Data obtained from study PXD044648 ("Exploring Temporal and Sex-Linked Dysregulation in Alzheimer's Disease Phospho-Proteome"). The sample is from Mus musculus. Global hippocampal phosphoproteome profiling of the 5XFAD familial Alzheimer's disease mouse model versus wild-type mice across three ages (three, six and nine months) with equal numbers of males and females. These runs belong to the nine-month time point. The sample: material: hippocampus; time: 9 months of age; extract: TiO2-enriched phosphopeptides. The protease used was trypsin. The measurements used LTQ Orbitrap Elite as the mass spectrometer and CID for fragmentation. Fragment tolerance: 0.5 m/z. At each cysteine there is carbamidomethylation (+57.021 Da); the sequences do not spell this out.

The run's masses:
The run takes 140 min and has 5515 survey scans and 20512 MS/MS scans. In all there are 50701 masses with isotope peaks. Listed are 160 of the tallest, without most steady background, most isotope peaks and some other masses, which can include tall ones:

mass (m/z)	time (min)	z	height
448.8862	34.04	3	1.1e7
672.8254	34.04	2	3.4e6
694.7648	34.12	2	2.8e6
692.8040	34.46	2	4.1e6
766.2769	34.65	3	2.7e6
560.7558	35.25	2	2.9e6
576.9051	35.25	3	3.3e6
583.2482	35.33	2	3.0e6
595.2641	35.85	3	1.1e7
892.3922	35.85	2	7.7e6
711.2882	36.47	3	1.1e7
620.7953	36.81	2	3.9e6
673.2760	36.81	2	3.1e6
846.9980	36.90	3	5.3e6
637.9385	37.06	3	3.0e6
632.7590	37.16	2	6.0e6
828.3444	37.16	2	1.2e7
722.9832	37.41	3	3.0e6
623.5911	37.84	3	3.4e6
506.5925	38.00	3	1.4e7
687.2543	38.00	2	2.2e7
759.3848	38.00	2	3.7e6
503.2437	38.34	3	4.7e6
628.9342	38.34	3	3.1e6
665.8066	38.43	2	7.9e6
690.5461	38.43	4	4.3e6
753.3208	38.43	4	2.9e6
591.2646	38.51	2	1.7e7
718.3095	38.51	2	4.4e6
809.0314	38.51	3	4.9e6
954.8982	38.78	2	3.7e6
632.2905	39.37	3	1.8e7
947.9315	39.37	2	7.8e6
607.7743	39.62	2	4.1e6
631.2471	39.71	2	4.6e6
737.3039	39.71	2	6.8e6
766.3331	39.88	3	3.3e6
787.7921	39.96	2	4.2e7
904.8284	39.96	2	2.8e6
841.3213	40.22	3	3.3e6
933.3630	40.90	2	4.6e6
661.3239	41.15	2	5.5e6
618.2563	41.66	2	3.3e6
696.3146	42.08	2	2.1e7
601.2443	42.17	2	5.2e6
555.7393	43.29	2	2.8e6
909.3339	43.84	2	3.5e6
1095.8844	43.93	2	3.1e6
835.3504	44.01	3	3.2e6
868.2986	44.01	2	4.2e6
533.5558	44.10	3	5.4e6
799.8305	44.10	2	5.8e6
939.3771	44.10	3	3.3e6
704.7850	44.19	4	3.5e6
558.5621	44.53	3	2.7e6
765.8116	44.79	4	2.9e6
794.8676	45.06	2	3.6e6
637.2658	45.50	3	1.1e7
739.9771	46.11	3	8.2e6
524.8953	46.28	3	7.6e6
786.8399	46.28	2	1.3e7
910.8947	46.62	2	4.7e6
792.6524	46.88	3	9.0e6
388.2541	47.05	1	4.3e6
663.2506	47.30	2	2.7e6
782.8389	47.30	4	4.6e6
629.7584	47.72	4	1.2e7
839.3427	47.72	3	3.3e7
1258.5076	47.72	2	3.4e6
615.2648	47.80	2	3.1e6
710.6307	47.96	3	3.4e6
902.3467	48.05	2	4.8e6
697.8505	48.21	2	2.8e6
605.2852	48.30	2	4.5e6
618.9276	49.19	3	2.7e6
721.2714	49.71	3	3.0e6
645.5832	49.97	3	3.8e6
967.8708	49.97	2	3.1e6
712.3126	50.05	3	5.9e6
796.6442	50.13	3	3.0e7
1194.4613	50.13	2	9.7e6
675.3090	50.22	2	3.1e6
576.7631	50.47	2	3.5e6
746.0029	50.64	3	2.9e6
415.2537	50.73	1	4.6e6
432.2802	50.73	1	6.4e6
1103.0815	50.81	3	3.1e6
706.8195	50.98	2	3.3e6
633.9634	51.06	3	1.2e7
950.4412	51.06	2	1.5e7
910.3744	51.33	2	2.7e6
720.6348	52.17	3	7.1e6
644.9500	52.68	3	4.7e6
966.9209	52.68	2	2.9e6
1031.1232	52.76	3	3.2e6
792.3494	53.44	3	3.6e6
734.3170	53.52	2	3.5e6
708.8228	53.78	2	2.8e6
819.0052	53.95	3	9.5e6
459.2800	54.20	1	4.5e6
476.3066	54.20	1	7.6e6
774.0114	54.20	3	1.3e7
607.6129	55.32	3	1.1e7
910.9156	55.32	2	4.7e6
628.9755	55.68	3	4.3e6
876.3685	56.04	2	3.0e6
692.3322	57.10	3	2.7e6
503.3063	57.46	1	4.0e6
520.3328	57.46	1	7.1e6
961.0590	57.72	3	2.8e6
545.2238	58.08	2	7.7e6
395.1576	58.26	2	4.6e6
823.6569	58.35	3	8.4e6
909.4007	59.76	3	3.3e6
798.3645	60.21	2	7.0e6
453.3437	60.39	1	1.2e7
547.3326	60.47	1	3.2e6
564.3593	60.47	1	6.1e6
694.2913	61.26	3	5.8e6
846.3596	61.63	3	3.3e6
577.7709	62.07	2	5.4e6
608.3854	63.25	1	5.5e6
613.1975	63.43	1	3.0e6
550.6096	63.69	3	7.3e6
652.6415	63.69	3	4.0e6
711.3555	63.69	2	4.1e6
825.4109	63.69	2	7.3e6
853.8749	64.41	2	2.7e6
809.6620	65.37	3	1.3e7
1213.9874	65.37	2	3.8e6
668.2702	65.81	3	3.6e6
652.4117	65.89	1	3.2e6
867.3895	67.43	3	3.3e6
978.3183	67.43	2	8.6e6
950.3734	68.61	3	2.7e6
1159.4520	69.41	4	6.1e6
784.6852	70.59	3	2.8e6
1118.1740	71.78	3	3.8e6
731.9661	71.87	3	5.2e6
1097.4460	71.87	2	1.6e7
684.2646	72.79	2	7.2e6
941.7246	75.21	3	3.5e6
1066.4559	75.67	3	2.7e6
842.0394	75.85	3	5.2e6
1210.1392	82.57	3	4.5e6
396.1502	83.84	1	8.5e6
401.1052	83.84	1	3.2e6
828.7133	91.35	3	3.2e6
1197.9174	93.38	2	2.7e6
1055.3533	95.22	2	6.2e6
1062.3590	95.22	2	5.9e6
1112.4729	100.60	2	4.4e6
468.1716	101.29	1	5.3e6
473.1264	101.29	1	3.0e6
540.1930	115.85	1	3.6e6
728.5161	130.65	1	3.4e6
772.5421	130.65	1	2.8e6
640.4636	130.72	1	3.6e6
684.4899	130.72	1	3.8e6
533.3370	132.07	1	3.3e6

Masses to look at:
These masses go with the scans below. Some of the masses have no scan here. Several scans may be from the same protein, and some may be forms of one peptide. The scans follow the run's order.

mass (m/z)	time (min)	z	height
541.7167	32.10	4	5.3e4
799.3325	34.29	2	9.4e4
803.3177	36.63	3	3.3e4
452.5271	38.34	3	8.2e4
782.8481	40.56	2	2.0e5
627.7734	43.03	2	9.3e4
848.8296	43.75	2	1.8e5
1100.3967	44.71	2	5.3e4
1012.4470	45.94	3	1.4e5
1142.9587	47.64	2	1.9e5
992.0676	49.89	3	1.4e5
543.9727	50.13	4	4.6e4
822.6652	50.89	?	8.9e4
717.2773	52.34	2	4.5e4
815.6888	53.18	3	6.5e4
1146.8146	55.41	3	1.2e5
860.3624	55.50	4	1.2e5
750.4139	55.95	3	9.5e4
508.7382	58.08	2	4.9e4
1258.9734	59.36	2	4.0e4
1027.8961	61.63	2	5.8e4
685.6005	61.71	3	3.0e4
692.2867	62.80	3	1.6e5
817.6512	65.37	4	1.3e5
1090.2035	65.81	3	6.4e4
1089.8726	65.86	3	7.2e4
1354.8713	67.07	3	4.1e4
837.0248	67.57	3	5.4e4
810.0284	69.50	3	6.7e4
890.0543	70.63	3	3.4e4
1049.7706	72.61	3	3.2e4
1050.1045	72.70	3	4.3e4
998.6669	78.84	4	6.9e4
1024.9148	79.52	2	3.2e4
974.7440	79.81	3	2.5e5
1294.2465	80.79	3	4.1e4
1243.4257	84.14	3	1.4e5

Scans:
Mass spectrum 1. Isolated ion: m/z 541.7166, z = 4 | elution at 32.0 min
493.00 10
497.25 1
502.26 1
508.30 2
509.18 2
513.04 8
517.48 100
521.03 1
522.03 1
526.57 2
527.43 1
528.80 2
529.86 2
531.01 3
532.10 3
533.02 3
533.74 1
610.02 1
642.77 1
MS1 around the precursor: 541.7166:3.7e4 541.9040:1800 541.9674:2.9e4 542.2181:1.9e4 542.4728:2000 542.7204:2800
Best hit: THS(ph)REQSSQES(ph)GEETRR
Assignment confidence: 10%
Other possibilities: THSREQS(ph)SQES(ph)GEETRR (5%); THSREQSS(ph)QES(ph)GEETRR (5%); T(ph)HSREQSSQES(ph)GEETRR (5%)
The doubt is over which residue is modified.
From: Secretogranin-1 (Chgb, P16014), if the peptide is right
Peaks accounted for (best match): 517.48 is precursor-H3PO4(4+)

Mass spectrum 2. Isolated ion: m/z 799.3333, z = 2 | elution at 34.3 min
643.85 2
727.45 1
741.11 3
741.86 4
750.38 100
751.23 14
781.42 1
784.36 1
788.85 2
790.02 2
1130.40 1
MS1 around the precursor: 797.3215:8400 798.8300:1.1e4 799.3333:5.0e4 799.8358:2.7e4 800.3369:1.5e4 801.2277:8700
Best hit: SGS(ph)RPQSPSGDAESR
Assignment confidence: 30%
Other possibilities: S(ph)GSRPQSPSGDAESR (20%); SGSRPQS(ph)PSGDAESR (5%)
The doubt is over which residue is modified.
From: Kelch repeat and BTB domain-containing protein 11 (Kbtbd11, Q8BNW9), if the peptide is right
Peaks accounted for (best match): 750.38 is precursor-H3PO4(2+)

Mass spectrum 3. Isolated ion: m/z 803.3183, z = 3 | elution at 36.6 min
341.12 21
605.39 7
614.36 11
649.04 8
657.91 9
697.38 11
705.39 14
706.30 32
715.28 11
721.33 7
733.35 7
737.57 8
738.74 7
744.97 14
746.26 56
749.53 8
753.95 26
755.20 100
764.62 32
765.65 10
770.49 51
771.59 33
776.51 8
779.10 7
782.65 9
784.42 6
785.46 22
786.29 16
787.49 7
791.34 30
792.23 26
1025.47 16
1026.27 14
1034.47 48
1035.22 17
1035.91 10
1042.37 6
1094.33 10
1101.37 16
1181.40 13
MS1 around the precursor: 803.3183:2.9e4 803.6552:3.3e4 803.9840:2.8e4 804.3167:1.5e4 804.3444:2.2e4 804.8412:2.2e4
Best hit: TGSEHNGPM(ox)DGQSGSETS(ph)PDPPK
Assignment confidence: 45%
Other possibilities: TGSEHNGPM(ox)DGQSGS(ph)ETSPDPPK (5%)
The doubt is over which residue is modified.
From: Heat shock 70 kDa protein 4L (Hspa4l, P48722), if the peptide is right
Peaks accounted for (best match): 341.12 is y3 | 605.39 is b12-H2O(2+) | 614.36 is b12(2+) | 657.91 is b13(2+) | 770.49 is precursor-H3PO4(3+) | 785.46 is b16-H2O(2+) | 1025.47 is b20-H2O(2+) or b10-NH3 | 1034.47 is b20(2+) | 1042.37 is b10 | 1094.33 is y10 | 1181.40 is y11

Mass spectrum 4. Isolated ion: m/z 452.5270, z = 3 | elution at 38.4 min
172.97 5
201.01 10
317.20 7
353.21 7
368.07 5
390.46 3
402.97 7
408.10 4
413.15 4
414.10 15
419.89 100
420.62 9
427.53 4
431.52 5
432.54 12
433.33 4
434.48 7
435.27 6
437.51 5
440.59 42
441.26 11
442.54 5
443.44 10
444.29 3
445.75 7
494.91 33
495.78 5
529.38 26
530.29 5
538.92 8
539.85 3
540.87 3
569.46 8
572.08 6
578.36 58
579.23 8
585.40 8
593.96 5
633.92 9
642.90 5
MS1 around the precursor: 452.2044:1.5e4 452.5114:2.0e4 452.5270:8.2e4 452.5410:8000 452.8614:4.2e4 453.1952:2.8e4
Best hit: AES(ph)PEEVACRK
Assignment confidence: 98%
Other possibilities: none
From: E3 ubiquitin-protein ligase HUWE1 (Huwe1, Q7TMY8)
Peaks accounted for: 201.01 is b2 | 317.20 is y5(2+) | 368.07 is b3 | 419.89 is precursor-H3PO4(3+) | 494.91 is y8(2+) | 529.38 is y9-H3PO4(2+) | 578.36 is y9(2+) | 633.92 is y10-H2O(2+) | 642.90 is y10(2+)

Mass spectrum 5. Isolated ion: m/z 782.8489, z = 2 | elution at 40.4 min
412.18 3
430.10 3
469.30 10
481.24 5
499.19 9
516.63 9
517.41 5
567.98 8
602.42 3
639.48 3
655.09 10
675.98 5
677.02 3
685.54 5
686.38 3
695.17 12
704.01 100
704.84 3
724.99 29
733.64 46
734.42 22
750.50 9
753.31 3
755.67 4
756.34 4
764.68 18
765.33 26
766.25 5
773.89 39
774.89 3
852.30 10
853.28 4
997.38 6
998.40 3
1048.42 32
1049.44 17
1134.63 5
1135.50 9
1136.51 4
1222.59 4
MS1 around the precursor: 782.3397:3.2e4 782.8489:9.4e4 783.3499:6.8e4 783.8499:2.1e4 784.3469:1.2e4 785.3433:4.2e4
Best hit: GTPSSSPVSPQES(ph)PK
Assignment confidence: 60%
Other possibilities: GTPSSSPVS(ph)PQESPK (35%)
The doubt is over which residue is modified.
From: Sorbin and SH3 domain-containing protein 1 (Sorbs1, Q62417)
Peaks accounted for (best match): 412.18 is b5-H2O | 430.10 is b5 | 499.19 is b6-H2O | 655.09 is y13-H3PO4(2+) or y12(2+) | 704.01 is y13(2+) | 733.64 is precursor-H3PO4(2+) | 765.33 is y6 | 766.25 is y6+i | 773.89 is precursor-H2O(2+) | 852.30 is y7 | 853.28 is y7+i | 1048.42 is y9 | 1049.44 is y9+i | 1135.50 is y10 | 1222.59 is y11

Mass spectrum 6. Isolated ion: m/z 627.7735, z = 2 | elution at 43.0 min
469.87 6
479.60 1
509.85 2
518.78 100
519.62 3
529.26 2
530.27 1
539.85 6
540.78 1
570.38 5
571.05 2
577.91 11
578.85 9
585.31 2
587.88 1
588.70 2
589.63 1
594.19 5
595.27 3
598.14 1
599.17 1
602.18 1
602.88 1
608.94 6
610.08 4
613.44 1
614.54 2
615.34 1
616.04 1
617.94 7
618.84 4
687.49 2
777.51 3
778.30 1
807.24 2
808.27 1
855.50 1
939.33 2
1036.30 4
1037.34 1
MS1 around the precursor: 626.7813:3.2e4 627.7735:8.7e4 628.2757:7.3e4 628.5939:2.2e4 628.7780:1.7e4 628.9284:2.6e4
Best hit: FAPPAESGS(ph)PSK
Assignment confidence: 50%
Other possibilities: FAPPAES(ph)GSPSK (20%); FAPPAESGSPS(ph)K (15%)
The doubt is over which residue is modified.
From: Ras association (RalGDS/AF-6) and pleckstrin homology domains 1 (Raph1, F2Z3U3)
Peaks accounted for (best match): 469.87 is y10-H3PO4(2+) | 518.78 is y10(2+) | 1036.30 is y10 | 1037.34 is y10+i

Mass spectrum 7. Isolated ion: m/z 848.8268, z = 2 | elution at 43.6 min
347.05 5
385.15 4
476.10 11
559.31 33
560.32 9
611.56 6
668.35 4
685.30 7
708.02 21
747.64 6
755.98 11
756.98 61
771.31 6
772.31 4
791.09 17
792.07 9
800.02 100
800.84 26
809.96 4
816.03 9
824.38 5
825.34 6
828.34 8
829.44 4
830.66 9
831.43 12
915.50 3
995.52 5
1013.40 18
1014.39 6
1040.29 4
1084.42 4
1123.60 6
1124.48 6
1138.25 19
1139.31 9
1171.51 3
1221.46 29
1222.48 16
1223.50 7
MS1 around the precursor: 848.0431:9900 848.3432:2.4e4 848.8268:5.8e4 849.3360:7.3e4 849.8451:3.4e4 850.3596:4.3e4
Best hit: DACEPES(ph)GPDPSTVR
Assignment confidence: 95%
Other possibilities: none
From: Protein bassoon (Bsn, O88737)
Peaks accounted for: 347.05 is b3 | 476.10 is b4 | 559.31 is y5 | 560.32 is y5+i | 755.98 is y13(2+) | 800.02 is precursor-H3PO4(2+) | 995.52 is y9 | 1040.29 is b10-H3PO4 | 1123.60 is y11-H3PO4 | 1138.25 is b10 | 1139.31 is b10+i | 1221.46 is y11 | 1222.48 is y11+i

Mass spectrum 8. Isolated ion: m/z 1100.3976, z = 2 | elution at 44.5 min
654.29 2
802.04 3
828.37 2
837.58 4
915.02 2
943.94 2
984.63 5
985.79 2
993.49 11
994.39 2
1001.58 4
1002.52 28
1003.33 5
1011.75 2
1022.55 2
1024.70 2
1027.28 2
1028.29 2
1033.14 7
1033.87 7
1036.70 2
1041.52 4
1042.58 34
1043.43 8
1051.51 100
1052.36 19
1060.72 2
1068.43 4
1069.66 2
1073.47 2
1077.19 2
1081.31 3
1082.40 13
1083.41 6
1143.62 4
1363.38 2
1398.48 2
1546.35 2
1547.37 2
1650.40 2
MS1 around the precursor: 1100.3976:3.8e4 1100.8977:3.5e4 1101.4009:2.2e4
Best hit: APLVASDSSSSGGS(ph)DS(ph)EDDEK
Assignment confidence: 20%
Other possibilities: APLVASDSSSS(ph)GGSDS(ph)EDDEK (15%); APLVASDSSSS(ph)GGS(ph)DSEDDEK (15%); APLVASDSSS(ph)SGGSDS(ph)EDDEK (10%)
The doubt is over which residue is modified.
From: Serine/threonine-protein phosphatase 6 regulatory subunit 2 (Ppp6r2, Q8R3Q2), if the peptide is right
Peaks accounted for (best match): 654.29 is b7 | 802.04 is y6 | 828.37 is b9 | 1002.52 is b11 | 1003.33 is b11+i | 1041.52 is b12-H2O | 1051.51 is precursor-H3PO4(2+) | 1398.48 is b15 | 1546.35 is y14 | 1650.40 is y16-H3PO4

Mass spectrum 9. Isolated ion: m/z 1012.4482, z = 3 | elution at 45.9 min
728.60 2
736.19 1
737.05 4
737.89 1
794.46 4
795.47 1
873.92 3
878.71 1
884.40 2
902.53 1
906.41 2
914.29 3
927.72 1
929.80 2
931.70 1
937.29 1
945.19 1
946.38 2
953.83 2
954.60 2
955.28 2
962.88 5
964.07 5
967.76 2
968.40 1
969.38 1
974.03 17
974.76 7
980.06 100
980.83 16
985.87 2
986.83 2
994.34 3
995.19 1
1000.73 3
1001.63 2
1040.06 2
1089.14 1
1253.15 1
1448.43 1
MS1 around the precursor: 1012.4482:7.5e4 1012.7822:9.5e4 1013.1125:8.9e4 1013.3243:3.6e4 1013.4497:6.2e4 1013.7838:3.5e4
Best hit: WTEGGGHS(ph)REGVDDQESLRPSNQQASK
Assignment confidence: 45%
Other possibilities: WT(ph)EGGGHSREGVDDQESLRPSNQQASK (40%)
The doubt is over which residue is modified.
From: Secretogranin-1 (Chgb, P16014)
Peaks accounted for (best match): 737.05 is y13(2+) | 873.92 is y24(3+) | 954.60 is b17(2+) | 964.07 is b26(3+) | 980.06 is precursor-H3PO4(3+) | 994.34 is y18(2+)

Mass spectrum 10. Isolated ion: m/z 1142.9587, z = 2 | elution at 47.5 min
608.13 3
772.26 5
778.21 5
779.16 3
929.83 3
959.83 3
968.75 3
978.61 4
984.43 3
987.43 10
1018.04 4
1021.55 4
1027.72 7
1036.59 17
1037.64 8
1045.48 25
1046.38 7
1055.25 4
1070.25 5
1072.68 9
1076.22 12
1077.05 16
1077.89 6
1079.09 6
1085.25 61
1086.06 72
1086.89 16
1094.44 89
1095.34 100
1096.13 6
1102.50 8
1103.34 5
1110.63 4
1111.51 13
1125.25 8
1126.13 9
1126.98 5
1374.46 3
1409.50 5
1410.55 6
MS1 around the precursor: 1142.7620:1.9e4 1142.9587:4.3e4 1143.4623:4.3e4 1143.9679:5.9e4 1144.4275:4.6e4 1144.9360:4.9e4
Best hit: NHPGSDTS(ph)PEAEASS(ph)GGGGVALK
Assignment confidence: 30%
Other possibilities: NHPGSDTS(ph)PEAEAS(ph)SGGGGVALK (30%); NHPGSDTSPEAEAS(ph)S(ph)GGGGVALK (10%)
The doubt is over which residue is modified.
From: Large neutral amino acids transporter small subunit 2 (Slc7a8, Q9QXW9), if the peptide is right
Peaks accounted for (best match): 778.21 is b8-H3PO4 | 1077.05 is y22-H2O(2+) | 1086.06 is y22(2+) | 1094.44 is precursor-H3PO4(2+) | 1102.50 is b10 | 1103.34 is b10+i | 1409.50 is y15

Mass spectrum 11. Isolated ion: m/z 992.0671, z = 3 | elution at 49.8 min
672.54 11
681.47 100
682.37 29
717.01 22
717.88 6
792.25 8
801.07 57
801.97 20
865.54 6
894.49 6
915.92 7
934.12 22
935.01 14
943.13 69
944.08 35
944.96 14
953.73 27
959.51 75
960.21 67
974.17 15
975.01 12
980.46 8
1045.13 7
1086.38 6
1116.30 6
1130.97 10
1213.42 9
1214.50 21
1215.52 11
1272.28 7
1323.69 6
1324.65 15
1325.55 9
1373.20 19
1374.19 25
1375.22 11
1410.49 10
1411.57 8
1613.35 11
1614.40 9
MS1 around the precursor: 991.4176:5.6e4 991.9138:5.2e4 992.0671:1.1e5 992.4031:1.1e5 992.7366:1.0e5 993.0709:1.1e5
Best hit: TQSDDS(ph)GDDDEEPAAPADNSELHHTLK
Assignment confidence: 75%
Other possibilities: TQS(ph)DDSGDDDEEPAAPADNSELHHTLK (10%)
The doubt is over which residue is modified.
From: Oxysterol-binding protein 2 (Osbp2, Q5QNQ6)
Peaks accounted for (best match): 681.47 is y12(2+) | 717.01 is y13(2+) | 801.07 is y15(2+) | 865.54 is y16(2+) | 915.92 is y25(3+) | 959.51 is precursor-H3PO4(3+) | 1045.13 is y19(2+) | 1116.30 is b10 | 1130.97 is y21(2+) | 1214.50 is y22(2+) | 1272.28 is y23(2+) | 1373.20 is y25(2+) | 1374.19 is b12 | 1375.22 is b12+i | 1613.35 is b15 | 1614.40 is b15+i

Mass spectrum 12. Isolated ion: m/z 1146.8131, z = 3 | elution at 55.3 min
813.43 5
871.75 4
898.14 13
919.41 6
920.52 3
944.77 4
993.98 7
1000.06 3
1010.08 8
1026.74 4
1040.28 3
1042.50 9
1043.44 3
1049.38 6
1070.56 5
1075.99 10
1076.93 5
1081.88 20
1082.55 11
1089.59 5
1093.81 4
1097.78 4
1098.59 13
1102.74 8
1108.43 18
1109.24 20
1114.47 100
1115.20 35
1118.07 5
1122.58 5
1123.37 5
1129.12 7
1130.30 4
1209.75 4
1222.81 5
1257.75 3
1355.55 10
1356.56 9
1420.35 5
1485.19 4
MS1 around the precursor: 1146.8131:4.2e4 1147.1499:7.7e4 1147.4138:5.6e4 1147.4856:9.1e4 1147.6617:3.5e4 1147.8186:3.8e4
Best hit: T(ph)EDERITNHEDGS(ph)PVNEPNETTPLTEPEK
Assignment confidence: 55%
Other possibilities: TEDERIT(ph)NHEDGS(ph)PVNEPNETTPLTEPEK (20%)
The doubt is over which residue is modified.
From: Neural cell adhesion molecule 2 (Ncam2, O35136), if the peptide is right
Peaks accounted for (best match): 813.43 is y7 | 898.14 is y16(2+) | 1010.08 is y18(2+) | 1042.50 is b17(2+) | 1081.88 is b18-H2O(2+) | 1114.47 is precursor-H3PO4(3+) | 1355.55 is y12 | 1356.56 is y12+i

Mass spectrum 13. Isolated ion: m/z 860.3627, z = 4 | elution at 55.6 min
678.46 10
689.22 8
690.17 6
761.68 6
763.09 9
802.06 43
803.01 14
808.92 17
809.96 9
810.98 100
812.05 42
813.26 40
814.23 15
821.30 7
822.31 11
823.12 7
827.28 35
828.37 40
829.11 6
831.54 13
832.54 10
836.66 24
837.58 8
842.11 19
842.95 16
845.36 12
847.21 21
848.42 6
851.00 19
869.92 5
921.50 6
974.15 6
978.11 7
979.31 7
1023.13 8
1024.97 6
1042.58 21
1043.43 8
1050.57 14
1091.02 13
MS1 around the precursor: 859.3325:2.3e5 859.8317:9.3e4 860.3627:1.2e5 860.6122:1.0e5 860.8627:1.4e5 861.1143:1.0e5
Best hit: TEDERIT(ph)NHEDGS(ph)PVNEPNETTPLTEPEK
Assignment confidence: 30%
Other possibilities: T(ph)EDERITNHEDGS(ph)PVNEPNETTPLTEPEK (30%); TEDERITNHEDGS(ph)PVNEPNETT(ph)PLTEPEK (15%)
The doubt is over which residue is modified.
From: Neural cell adhesion molecule 2 (Ncam2, O35136), if the peptide is right
Peaks accounted for (best match): 678.46 is y12(2+) | 808.92 is b20(3+) | 822.31 is b14-H3PO4(2+) | 827.28 is b7-H3PO4 | 978.11 is b16(2+) | 1042.58 is b17(2+) | 1091.02 is b18(2+)

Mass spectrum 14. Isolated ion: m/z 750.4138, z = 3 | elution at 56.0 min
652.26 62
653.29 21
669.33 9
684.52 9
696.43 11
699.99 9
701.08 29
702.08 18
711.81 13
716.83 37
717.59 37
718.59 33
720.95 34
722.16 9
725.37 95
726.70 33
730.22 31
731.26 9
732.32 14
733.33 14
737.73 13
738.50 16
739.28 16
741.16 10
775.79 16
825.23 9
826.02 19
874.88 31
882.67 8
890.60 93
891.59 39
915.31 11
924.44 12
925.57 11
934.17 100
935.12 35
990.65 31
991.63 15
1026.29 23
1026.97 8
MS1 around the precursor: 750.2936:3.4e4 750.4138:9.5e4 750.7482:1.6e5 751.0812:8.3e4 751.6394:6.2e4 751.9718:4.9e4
Best hit: TPALSPQRPLTTQQPQSGTLK
Assignment confidence: 90%
Other possibilities: none
From: Synapsin-2 (Syn2, Q64332)
Peaks accounted for: 696.43 is b13(2+) | 699.99 is y13(2+) | 716.83 is y20(3+) | 730.22 is y7 | 731.26 is y7+i | 890.60 is y16(2+) | 934.17 is y17(2+) | 990.65 is y18(2+) | 1026.29 is y19(2+)

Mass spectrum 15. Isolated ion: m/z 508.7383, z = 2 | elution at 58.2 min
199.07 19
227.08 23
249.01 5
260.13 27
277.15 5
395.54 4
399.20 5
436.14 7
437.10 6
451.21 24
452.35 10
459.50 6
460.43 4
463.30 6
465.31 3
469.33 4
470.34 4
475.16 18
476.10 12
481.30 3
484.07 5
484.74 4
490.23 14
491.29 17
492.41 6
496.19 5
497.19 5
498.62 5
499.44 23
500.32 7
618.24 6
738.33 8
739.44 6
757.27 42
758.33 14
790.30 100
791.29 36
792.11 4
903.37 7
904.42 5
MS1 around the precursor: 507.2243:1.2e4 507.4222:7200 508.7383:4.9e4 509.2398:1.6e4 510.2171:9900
Best hit: ILGDY(ph)DIK
Assignment confidence: 98%
Other possibilities: none
From: Synapsin-2 (Syn2, Q64332)
Peaks accounted for: 199.07 is a2 | 227.08 is b2 | 260.13 is y2 | 399.20 is b4 | 618.24 is y4 | 757.27 is b6 | 758.33 is b6+i | 790.30 is y6 | 791.29 is y6+i | 903.37 is y7 | 904.42 is y7+i

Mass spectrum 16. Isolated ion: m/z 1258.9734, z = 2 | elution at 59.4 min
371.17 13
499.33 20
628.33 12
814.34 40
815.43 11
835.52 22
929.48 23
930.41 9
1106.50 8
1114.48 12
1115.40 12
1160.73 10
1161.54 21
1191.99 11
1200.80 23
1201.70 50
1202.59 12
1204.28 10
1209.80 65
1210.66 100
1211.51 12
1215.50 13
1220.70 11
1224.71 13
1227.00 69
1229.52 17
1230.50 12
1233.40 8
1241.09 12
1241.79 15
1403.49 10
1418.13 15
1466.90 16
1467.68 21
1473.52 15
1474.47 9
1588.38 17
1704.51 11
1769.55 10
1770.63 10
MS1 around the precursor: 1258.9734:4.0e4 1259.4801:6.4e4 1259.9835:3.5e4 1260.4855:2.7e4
Best hit: SADCS(ph)VQTDDEDNADWEQPVR
Assignment confidence: 40%
Other possibilities: SADCSVQT(ph)DDEDNADWEQPVR (35%); S(ph)ADCSVQTDDEDNADWEQPVR (15%)
The doubt is over which residue is modified.
From: Protein bassoon (Bsn, O88737)
Peaks accounted for (best match): 371.17 is y3 | 499.33 is y4 | 628.33 is y5 | 814.34 is y6 | 815.43 is y6+i | 929.48 is y7 | 930.41 is y7+i | 1114.48 is y9 | 1209.80 is precursor-H3PO4(2+) | 1215.50 is y20(2+) | 1229.52 is y10 | 1230.50 is y10+i | 1403.49 is b12 | 1473.52 is y12 | 1474.47 is y12+i | 1588.38 is b14

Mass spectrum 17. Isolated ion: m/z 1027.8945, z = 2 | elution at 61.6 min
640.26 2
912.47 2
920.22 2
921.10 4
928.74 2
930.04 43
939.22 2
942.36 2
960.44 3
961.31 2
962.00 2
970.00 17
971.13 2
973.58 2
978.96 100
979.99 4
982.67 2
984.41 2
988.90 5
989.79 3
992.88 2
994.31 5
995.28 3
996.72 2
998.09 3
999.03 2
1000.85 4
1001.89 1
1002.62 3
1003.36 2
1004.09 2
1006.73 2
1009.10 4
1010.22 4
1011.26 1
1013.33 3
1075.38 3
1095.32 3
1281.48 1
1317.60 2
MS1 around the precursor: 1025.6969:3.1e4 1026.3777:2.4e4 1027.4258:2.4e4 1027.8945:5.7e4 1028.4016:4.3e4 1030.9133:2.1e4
Best hit: LPMGSQCSVDLES(ph)AS(ph)GEK
Assignment confidence: 90%
Other possibilities: none
From: Tenascin (Tnc, Q80YX1)
Peaks accounted for: 640.26 is y6-H3PO4 | 960.44 is b9 | 961.31 is b9+i | 978.96 is precursor-H3PO4(2+) | 1075.38 is b10 | 1095.32 is y9 | 1317.60 is b12

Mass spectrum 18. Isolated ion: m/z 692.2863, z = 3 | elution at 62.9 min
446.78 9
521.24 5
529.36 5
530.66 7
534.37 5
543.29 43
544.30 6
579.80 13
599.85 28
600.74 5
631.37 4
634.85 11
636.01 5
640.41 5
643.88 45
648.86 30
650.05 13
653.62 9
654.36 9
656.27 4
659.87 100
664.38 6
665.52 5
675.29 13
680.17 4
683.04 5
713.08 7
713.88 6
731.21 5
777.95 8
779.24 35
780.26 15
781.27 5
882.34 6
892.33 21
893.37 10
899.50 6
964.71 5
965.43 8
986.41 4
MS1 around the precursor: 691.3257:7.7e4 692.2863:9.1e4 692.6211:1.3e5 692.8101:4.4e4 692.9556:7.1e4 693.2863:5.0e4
Best hit: unknown

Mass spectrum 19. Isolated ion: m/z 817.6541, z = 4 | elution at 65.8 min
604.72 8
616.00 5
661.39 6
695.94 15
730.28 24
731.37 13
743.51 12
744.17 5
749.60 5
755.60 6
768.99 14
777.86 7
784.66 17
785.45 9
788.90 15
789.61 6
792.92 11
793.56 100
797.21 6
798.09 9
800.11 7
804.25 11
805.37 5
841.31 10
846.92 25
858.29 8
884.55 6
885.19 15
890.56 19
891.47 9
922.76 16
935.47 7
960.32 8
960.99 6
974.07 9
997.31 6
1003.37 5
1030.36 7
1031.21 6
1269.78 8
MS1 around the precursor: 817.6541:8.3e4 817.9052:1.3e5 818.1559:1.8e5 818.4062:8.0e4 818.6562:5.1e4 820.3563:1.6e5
Best hit: M(ox)NQLLSRT(ph)PALS(ph)PQRPLTTQQPQSGTLK
Assignment confidence: 55%
Other possibilities: M(ox)NQLLS(ph)RTPALS(ph)PQRPLTTQQPQSGTLK (30%)
The doubt is over which residue is modified.
From: Synapsin-2 (Syn2, Q64332)
Peaks accounted for (best match): 604.72 is b10(2+) | 695.94 is b12-H3PO4(2+) | 730.28 is y7 | 731.37 is y7+i | 743.51 is y20(3+) | 768.99 is y14-H2O(2+) | 777.86 is y14(2+) | 793.56 is precursor-H3PO4(4+) | 858.29 is y8 | 890.56 is y16(2+) | 922.76 is y24(3+) | 960.32 is y25(3+) | 974.07 is y17(2+)

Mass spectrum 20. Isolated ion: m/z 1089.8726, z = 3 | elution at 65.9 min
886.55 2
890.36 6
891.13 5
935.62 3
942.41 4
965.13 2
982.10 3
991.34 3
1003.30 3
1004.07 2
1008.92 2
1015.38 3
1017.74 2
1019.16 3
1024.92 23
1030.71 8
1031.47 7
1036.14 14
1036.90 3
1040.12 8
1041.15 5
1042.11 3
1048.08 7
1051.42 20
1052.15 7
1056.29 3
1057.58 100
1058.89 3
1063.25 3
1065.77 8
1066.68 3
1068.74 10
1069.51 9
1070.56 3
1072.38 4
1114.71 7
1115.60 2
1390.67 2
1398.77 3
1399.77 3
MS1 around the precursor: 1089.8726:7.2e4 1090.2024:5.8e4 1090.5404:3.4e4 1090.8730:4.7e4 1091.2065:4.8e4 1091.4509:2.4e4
Best hit: M(ox)NQLLSRT(ph)PALS(ph)PQRPLTTQQPQSGTLK
Assignment confidence: 50%
Other possibilities: M(ox)NQLLS(ph)RTPALS(ph)PQRPLTTQQPQSGTLK (30%)
The doubt is over which residue is modified.
From: Synapsin-2 (Syn2, Q64332)
Peaks accounted for (best match): 886.55 is b15-H3PO4(2+) | 942.41 is b8-H3PO4 | 1030.71 is y18(2+) | 1057.58 is precursor-H3PO4(3+) | 1065.77 is y20-H3PO4(2+) or y19(2+) | 1114.71 is y20(2+) | 1398.77 is y13 | 1399.77 is y13+i

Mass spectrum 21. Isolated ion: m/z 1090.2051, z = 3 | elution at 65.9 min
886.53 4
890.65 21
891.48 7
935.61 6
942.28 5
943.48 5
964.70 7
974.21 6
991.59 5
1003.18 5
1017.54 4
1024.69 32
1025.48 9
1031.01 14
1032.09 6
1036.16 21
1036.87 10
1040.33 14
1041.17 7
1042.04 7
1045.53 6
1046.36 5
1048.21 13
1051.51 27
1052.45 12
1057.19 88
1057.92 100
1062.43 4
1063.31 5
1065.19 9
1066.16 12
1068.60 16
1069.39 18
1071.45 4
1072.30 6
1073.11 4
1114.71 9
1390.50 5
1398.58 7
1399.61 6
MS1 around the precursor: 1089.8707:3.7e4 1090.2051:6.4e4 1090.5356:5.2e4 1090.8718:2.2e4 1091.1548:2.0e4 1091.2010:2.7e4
Best hit: M(ox)NQLLSRT(ph)PALS(ph)PQRPLTTQQPQSGTLK picked at isotope +1
Assignment confidence: 45%
Other possibilities: M(ox)NQLLS(ph)RTPALS(ph)PQRPLTTQQPQSGTLK picked at isotope +1 (30%); M(ox)NQLLS(ph)RT(ph)PALSPQRPLTTQQPQSGTLK picked at isotope +1 (5%)
The doubt is over which residue is modified.
From: Synapsin-2 (Syn2, Q64332), if the peptide is right
Peaks accounted for (best match): 886.53 is b15-H3PO4(2+) | 890.65 is y16(2+) | 974.21 is y17(2+) | 991.59 is b17-H3PO4(2+) | 1031.01 is y18(2+) | 1040.33 is b8 or b17(2+) | 1057.19 is precursor-H3PO4(3+) | 1066.16 is y19(2+) | 1114.71 is y20(2+)

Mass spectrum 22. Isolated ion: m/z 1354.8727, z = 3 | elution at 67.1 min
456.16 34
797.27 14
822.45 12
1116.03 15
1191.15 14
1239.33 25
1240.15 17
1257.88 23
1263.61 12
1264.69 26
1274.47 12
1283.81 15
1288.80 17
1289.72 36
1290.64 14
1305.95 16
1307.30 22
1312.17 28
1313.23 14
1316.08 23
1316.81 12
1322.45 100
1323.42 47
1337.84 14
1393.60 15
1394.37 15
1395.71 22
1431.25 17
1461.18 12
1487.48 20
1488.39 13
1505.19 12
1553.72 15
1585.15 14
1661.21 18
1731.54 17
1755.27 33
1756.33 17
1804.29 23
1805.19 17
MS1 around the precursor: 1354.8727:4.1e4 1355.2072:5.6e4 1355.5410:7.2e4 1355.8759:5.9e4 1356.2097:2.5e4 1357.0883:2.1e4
Best hit: VVETQWDVSSAAS(ph)PES(ph)PEECARPEEPAS(ph)PEDPPSR
Assignment confidence: 80%
Other possibilities: none
From: Kelch repeat and BTB domain-containing protein 11 (Kbtbd11, Q8BNW9), if the peptide is right
Peaks accounted for: 456.16 is y4 | 797.27 is y7 | 822.45 is y14(2+) | 1263.61 is y21(2+) | 1312.17 is y22(2+) | 1322.45 is precursor-H3PO4(3+) | 1395.71 is y23(2+) | 1431.25 is y24(2+) | 1461.18 is y26-H3PO4(2+) | 1487.48 is y13 | 1488.39 is y13+i | 1553.72 is y27(2+) | 1755.27 is b31-H3PO4(2+) | 1804.29 is b31(2+)

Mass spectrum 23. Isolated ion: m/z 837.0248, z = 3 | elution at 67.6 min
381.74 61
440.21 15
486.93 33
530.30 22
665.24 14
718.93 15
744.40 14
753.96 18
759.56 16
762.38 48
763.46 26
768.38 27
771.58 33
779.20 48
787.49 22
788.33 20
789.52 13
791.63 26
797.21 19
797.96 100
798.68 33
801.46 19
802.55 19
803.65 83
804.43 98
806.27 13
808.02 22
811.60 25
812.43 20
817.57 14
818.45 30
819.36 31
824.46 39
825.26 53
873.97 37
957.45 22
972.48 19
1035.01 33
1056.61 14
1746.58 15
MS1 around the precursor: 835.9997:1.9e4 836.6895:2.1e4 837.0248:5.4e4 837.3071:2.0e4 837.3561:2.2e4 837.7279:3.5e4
Best hit: HDYVEDS(ph)SEGGLS(ph)PLPPQPPAR picked at isotope +1
Assignment confidence: 35%
Other possibilities: HDYVEDSS(ph)EGGLS(ph)PLPPQPPAR picked at isotope +1 (25%); HDYVEDS(ph)S(ph)EGGLSPLPPQPPAR picked at isotope +1 (15%)
The doubt is over which residue is modified.
From: Protein bassoon (Bsn, O88737), if the peptide is right
Peaks accounted for (best match): 381.74 is y7(2+) | 440.21 is y4 | 486.93 is y9(2+) | 665.24 is y6 | 744.40 is y7-H2O | 759.56 is b13-H2O(2+) or b6 | 762.38 is y7 | 763.46 is y7+i | 768.38 is b14-H3PO4(2+) | 804.43 is precursor-H3PO4(3+) | 817.57 is b14(2+) | 825.26 is b15-H3PO4(2+) | 873.97 is b15(2+) | 972.48 is y9 | 1035.01 is b18(2+) | 1746.58 is b15

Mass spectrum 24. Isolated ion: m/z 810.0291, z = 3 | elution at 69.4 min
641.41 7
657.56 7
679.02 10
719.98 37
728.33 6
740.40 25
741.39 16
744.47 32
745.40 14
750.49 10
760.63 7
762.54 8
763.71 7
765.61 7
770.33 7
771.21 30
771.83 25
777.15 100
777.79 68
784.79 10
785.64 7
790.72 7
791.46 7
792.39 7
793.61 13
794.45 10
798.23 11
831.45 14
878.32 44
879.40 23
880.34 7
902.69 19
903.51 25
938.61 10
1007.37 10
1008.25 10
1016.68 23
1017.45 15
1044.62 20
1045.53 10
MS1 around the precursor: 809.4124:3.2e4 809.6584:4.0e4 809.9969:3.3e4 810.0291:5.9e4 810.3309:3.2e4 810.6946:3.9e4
Best hit: SKT(ph)PPSNLS(ph)PIEDASPTEELR
Assignment confidence: 35%
Other possibilities: SKTPPS(ph)NLS(ph)PIEDASPTEELR (25%); S(ph)KTPPSNLS(ph)PIEDASPTEELR (20%)
The doubt is over which residue is modified.
From: Protein bassoon (Bsn, O88737), if the peptide is right
Peaks accounted for (best match): 657.56 is b12-H3PO4(2+) | 679.02 is y12(2+) | 744.47 is y6 | 745.40 is y6+i | 750.49 is b14-H3PO4(2+) | 762.54 is y13(2+) | 777.15 is precursor-H3PO4(3+) | 831.45 is y7 | 902.69 is y8 | 1016.68 is y18(2+)

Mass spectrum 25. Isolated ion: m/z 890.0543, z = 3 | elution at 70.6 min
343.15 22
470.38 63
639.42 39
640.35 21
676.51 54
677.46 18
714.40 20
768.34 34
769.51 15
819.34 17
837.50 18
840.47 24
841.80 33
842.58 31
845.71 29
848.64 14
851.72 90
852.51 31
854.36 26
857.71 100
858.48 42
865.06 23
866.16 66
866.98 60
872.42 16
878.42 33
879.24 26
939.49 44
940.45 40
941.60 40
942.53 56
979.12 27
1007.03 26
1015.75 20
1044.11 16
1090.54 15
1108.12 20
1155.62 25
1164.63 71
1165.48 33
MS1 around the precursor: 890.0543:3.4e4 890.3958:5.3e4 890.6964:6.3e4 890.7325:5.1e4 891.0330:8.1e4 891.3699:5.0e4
Best hit: no confident match

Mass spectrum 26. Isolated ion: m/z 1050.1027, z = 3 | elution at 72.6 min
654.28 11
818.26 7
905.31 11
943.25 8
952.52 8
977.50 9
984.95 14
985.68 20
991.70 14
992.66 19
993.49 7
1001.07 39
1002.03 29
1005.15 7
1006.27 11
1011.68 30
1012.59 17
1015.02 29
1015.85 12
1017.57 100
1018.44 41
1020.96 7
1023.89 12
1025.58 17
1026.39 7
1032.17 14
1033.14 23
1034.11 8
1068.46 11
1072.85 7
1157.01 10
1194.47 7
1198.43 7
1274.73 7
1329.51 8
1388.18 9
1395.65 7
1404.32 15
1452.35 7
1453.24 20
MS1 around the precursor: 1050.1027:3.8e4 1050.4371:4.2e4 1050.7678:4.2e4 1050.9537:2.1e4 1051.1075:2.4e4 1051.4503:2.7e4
Best hit: LEETEVRS(ph)VASNQS(ph)EMEYSSLQDMPK picked at isotope +1
Assignment confidence: 30%
Other possibilities: LEET(ph)EVRSVASNQS(ph)EMEYSSLQDMPK picked at isotope +1 (20%); LEETEVRS(ph)VAS(ph)NQSEMEYSSLQDMPK picked at isotope +1 (15%); LEET(ph)EVRSVAS(ph)NQSEMEYSSLQDMPK picked at isotope +1 (10%)
The doubt is over which residue is modified.
From: Cell cycle and apoptosis regulator protein 2 (Ccar2, Q8VDP4), if the peptide is right
Peaks accounted for (best match): 818.26 is y7 | 905.31 is y8 | 977.50 is y16(2+) | 991.70 is b17-H3PO4(2+) | 1017.57 is precursor-H3PO4(3+) | 1025.58 is b9-H3PO4 | 1026.39 is b9-H3PO4+i | 1068.46 is y9 | 1072.85 is b18-H3PO4(2+) | 1194.47 is b10 | 1395.65 is b12 | 1452.35 is b25-H3PO4(2+) | 1453.24 is y24(2+)

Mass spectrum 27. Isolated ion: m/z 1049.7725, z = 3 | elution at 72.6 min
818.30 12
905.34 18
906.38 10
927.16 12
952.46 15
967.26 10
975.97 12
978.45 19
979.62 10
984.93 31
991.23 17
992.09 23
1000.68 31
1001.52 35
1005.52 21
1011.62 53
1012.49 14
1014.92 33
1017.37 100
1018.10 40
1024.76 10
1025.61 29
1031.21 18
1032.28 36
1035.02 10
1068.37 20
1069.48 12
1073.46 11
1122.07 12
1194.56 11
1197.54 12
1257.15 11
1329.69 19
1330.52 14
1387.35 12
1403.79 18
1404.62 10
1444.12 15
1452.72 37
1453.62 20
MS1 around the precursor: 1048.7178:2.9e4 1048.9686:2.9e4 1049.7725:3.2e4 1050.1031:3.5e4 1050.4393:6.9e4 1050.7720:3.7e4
Best hit: LEETEVRS(ph)VASNQS(ph)EMEYSSLQDMPK
Assignment confidence: 25%
Other possibilities: LEETEVRS(ph)VAS(ph)NQSEMEYSSLQDMPK (20%); LEET(ph)EVRSVASNQS(ph)EMEYSSLQDMPK (15%); LEETEVRSVAS(ph)NQS(ph)EMEYSSLQDMPK (15%)
The doubt is over which residue is modified.
From: Cell cycle and apoptosis regulator protein 2 (Ccar2, Q8VDP4), if the peptide is right
Peaks accounted for (best match): 818.30 is y7 | 905.34 is y8 | 906.38 is y8+i | 927.16 is b16-H3PO4(2+) | 975.97 is b16(2+) | 1017.37 is precursor-H3PO4(3+) | 1025.61 is b9-H3PO4 | 1068.37 is y9 | 1069.48 is y9+i | 1122.07 is b18(2+) | 1194.56 is b10 | 1197.54 is y10 | 1329.69 is b22(2+) | 1387.35 is b23(2+) | 1403.79 is b24-H3PO4(2+) | 1452.72 is b24(2+)

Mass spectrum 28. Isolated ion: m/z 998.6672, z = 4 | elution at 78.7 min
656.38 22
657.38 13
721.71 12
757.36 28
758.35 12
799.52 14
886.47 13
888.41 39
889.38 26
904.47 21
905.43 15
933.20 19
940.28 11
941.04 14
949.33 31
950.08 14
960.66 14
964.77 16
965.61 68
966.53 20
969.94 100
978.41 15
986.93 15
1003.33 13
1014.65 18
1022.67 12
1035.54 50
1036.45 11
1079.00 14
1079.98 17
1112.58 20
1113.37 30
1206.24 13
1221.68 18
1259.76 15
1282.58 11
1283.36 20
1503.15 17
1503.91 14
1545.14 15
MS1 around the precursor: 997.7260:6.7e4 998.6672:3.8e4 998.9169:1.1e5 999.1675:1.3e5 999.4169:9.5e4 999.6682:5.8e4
Best hit: IDEPNTPYHNM(ox)IGDDEDAYSDS(ph)EGNEVMTPDILAK
Assignment confidence: 15%
Other possibilities: IDEPNTPYHNM(ox)IGDDEDAYS(ph)DSEGNEVMTPDILAK (15%); IDEPNTPYHNMIGDDEDAYS(ph)DSEGNEVM(ox)TPDILAK (10%); IDEPNT(ph)PYHNM(ox)IGDDEDAYSDSEGNEVMTPDILAK (10%)
The doubt is over which residue is modified.
From: Protein phosphatase inhibitor 2 (Ppp1r2, Q9DCL8), if the peptide is right
Peaks accounted for (best match): 656.38 is y6 | 757.36 is y7 | 758.35 is y7+i | 888.41 is y8 | 889.38 is y8+i | 986.93 is b17(2+) | 1022.67 is b18(2+) | 1503.15 is b26(2+)

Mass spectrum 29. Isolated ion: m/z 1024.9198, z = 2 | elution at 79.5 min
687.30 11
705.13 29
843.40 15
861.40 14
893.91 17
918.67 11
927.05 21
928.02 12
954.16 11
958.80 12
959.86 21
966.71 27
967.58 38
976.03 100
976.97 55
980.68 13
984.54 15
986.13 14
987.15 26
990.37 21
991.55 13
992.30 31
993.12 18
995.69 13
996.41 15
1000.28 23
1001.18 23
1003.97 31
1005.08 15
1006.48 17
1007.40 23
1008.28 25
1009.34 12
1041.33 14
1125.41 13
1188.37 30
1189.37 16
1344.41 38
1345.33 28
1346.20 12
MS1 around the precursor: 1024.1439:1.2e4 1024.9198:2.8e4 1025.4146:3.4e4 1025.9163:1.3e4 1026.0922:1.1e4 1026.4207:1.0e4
Best hit: DFSGAGGIGVFSES(ph)SSVAS(ph)K
Assignment confidence: 15%
Other possibilities: DFSGAGGIGVFSESS(ph)SVAS(ph)K (15%); DFSGAGGIGVFSES(ph)SS(ph)VASK (15%); DFSGAGGIGVFSESSS(ph)VAS(ph)K (15%)
The doubt is over which residue is modified.
From: Sodium channel protein type 2 subunit alpha (Scn2a, B1AWN6), if the peptide is right
Peaks accounted for (best match): 687.30 is b8-H2O | 705.13 is b8 | 843.40 is b10-H2O | 861.40 is b10 | 893.91 is y18(2+) | 954.16 is y8 | 967.58 is y19(2+) | 976.03 is precursor-H3PO4(2+) | 990.37 is b11-H2O | 991.55 is b11-H2O+i | 1008.28 is b11 | 1009.34 is b11+i | 1041.33 is y9 | 1188.37 is y10 | 1344.41 is y12 | 1345.33 is y12+i

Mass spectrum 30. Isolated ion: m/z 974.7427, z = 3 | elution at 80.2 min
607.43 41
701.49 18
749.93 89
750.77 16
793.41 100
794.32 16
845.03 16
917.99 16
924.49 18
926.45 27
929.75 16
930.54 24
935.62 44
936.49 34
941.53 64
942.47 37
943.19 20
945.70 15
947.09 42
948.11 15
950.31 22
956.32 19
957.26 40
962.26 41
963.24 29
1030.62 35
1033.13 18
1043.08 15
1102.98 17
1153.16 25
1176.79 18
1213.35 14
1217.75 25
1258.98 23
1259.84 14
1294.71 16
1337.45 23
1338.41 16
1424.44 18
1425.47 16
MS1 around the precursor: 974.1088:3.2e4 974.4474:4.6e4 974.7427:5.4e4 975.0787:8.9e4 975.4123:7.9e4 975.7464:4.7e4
Best hit: GYSYFTGSS(ph)PPLSPSTPSESPTFS(ph)PGK
Assignment confidence: 15%
Other possibilities: GYS(ph)YFTGSSPPLSPSTPSESPTFS(ph)PGK (15%); GYSYFT(ph)GSSPPLSPSTPSESPTFS(ph)PGK (15%); GYSYFTGSS(ph)PPLSPSTPSES(ph)PTFSPGK (5%)
The doubt is over which residue is modified.
From: Protein bassoon (Bsn, O88737), if the peptide is right
Peaks accounted for (best match): 607.43 is y11(2+) | 701.49 is y13(2+) | 749.93 is y14(2+) | 793.41 is y15(2+) | 947.09 is y18(2+) | 1030.62 is y19(2+) | 1153.16 is y22(2+) | 1213.35 is y11 | 1217.75 is y23-H2O(2+) | 1258.98 is y24-H3PO4(2+) | 1337.45 is b12 | 1338.41 is b12+i

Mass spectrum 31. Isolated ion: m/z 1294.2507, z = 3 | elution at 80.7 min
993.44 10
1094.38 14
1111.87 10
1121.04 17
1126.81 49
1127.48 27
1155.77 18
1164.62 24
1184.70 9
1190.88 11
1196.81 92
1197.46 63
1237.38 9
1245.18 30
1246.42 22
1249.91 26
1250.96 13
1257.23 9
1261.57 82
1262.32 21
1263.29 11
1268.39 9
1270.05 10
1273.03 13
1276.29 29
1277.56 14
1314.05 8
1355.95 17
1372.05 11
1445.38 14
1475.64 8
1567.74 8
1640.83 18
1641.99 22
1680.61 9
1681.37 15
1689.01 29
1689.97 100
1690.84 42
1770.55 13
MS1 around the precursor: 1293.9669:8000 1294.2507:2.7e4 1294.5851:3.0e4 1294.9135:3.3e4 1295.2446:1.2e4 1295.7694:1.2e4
Best hit: YEPIPFSASM(ox)NESTPTGITDHIAQGPEPNLEES(ph)PK picked at isotope +1
Assignment confidence: 35%
Other possibilities: YEPIPFSASM(ox)N(deam)ESTPTGITDHIAQGPEPNLEES(ph)PK (15%)
A deamidated peptide is hard to tell from a heavier isotope of the unmodified one.
From: OCIA domain-containing protein 1 (Ociad1, Q9CRD0), if the peptide is right
Peaks accounted for (best match): 993.44 is y8 | 1094.38 is y30(3+) | 1126.81 is y31(3+) | 1155.77 is y21(2+) | 1196.81 is y33(3+) | 1249.91 is y23(2+) | 1261.57 is precursor-H3PO4(3+) | 1314.05 is y24(2+) | 1475.64 is y13 | 1640.83 is y30(2+)

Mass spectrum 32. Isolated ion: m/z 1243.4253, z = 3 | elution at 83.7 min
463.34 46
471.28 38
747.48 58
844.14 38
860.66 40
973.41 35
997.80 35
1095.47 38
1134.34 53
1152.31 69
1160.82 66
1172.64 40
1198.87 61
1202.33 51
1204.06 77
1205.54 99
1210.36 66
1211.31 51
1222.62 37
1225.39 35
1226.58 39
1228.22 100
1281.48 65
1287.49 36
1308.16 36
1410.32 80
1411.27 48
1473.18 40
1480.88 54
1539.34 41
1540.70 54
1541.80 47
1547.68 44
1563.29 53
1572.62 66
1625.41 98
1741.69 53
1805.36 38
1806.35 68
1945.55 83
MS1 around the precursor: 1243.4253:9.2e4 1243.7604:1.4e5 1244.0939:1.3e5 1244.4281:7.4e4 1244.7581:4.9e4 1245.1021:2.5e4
Best hit: VYSLPDGTFS(ph)S(ph)EEDEEDEEEEEEEEEEEET
Assignment confidence: 15%
Other possibilities: VYS(ph)LPDGTFS(ph)SEEDEEDEEEEEEEEEEEET (10%); VYS(ph)LPDGTFSS(ph)EEDEEDEEEEEEEEEEEET (10%); VYSLPDGT(ph)FS(ph)SEEDEEDEEEEEEEEEEEET (5%)
The doubt is over which residue is modified.
From: Eukaryotic translation initiation factor 3 subunit D (Eif3d, O70194), if the peptide is right
Peaks accounted for (best match): 463.34 is b4 | 973.41 is b16(2+) | 1095.47 is b18(2+) | 1152.31 is y9 | 1281.48 is y10 | 1410.32 is y11 | 1411.27 is y11+i | 1539.34 is y12 | 1572.62 is b13 | 1805.36 is b29(2+) | 1945.55 is b16

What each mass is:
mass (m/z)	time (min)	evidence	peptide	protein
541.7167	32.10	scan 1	THS(ph)REQSSQES(ph)GEETRR (only a guess)	Chgb, if the peptide is right
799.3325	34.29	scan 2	SGS(ph)RPQSPSGDAESR (only a guess)	Kbtbd11, if the peptide is right
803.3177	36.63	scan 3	TGSEHNGPM(ox)DGQSGSETS(ph)PDPPK (only a guess)	Hspa4l, if the peptide is right
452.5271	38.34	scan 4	AES(ph)PEEVACRK	Huwe1
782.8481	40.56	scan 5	GTPSSSPVSPQES(ph)PK (site uncertain)	Sorbs1
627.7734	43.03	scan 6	FAPPAESGS(ph)PSK (site uncertain)	Raph1
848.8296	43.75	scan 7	DACEPES(ph)GPDPSTVR	Bsn
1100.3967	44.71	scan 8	APLVASDSSSSGGS(ph)DS(ph)EDDEK (only a guess)	Ppp6r2, if the peptide is right
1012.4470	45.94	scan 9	WTEGGGHS(ph)REGVDDQESLRPSNQQASK (site uncertain)	Chgb
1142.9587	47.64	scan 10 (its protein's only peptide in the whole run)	NHPGSDTS(ph)PEAEASS(ph)GGGGVALK (only a guess)	Slc7a8, if the peptide is right (rests on one peptide)
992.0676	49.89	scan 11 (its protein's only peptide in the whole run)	TQSDDS(ph)GDDDEEPAAPADNSELHHTLK (site uncertain)	Osbp2 (rests on one peptide)
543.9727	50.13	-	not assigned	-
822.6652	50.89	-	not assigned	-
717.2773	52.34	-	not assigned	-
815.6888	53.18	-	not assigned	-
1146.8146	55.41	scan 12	T(ph)EDERITNHEDGS(ph)PVNEPNETTPLTEPEK (uncertain)	Ncam2, if the peptide is right
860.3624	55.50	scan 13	TEDERIT(ph)NHEDGS(ph)PVNEPNETTPLTEPEK (only a guess)	Ncam2, if the peptide is right
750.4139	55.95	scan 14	TPALSPQRPLTTQQPQSGTLK	Syn2
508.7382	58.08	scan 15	ILGDY(ph)DIK	Syn2
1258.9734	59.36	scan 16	SADCS(ph)VQTDDEDNADWEQPVR (site uncertain)	Bsn
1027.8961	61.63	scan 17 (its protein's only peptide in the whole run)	LPMGSQCSVDLES(ph)AS(ph)GEK	Tnc (rests on one peptide)
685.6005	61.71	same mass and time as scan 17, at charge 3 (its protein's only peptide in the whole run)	LPMGSQCSVDLES(ph)AS(ph)GEK	Tnc (rests on one peptide)
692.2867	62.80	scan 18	not assigned	-
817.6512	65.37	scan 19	M(ox)NQLLSRT(ph)PALS(ph)PQRPLTTQQPQSGTLK (site uncertain)	Syn2
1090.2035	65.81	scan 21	M(ox)NQLLSRT(ph)PALS(ph)PQRPLTTQQPQSGTLK picked at isotope +1 (only a guess)	Syn2, if the peptide is right
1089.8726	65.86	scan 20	M(ox)NQLLSRT(ph)PALS(ph)PQRPLTTQQPQSGTLK (site uncertain)	Syn2
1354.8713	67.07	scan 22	VVETQWDVSSAAS(ph)PES(ph)PEECARPEEPAS(ph)PEDPPSR (uncertain)	Kbtbd11, if the peptide is right
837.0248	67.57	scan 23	HDYVEDS(ph)SEGGLS(ph)PLPPQPPAR picked at isotope +1 (only a guess)	Bsn, if the peptide is right
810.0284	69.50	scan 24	SKT(ph)PPSNLS(ph)PIEDASPTEELR (only a guess)	Bsn, if the peptide is right
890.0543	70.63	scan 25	not assigned	-
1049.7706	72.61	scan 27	LEETEVRS(ph)VASNQS(ph)EMEYSSLQDMPK (only a guess)	Ccar2, if the peptide is right
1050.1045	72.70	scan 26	LEETEVRS(ph)VASNQS(ph)EMEYSSLQDMPK picked at isotope +1 (only a guess)	Ccar2, if the peptide is right
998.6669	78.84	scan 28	IDEPNTPYHNM(ox)IGDDEDAYSDS(ph)EGNEVMTPDILAK (only a guess)	Ppp1r2, if the peptide is right
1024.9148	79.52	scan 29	DFSGAGGIGVFSES(ph)SSVAS(ph)K (only a guess)	Scn2a, if the peptide is right
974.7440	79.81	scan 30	GYSYFTGSS(ph)PPLSPSTPSESPTFS(ph)PGK (only a guess)	Bsn, if the peptide is right
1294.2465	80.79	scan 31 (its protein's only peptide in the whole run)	YEPIPFSASM(ox)NESTPTGITDHIAQGPEPNLEES(ph)PK picked at isotope +1 (only a guess)	Ociad1, if the peptide is right (rests on one peptide)
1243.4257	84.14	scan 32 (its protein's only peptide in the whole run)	VYSLPDGTFS(ph)S(ph)EEDEEDEEEEEEEEEEEET (only a guess)	Eif3d, if the peptide is right (rests on one peptide)

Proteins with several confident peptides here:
- Scans 7 and 16: 2 peptides of Protein bassoon (Bsn, O88737). These scans cover residues 2572-2586 and 2615-2635 of its 3942 residues. Scans 23, 24 and 30 may belong here too.
- Scans 14, 15, 19 and 20: 3 peptides of Synapsin-2 (Syn2, Q64332). These scans cover residues 136-143 and 415-442 of its 586 residues. Scan 21 may belong here too.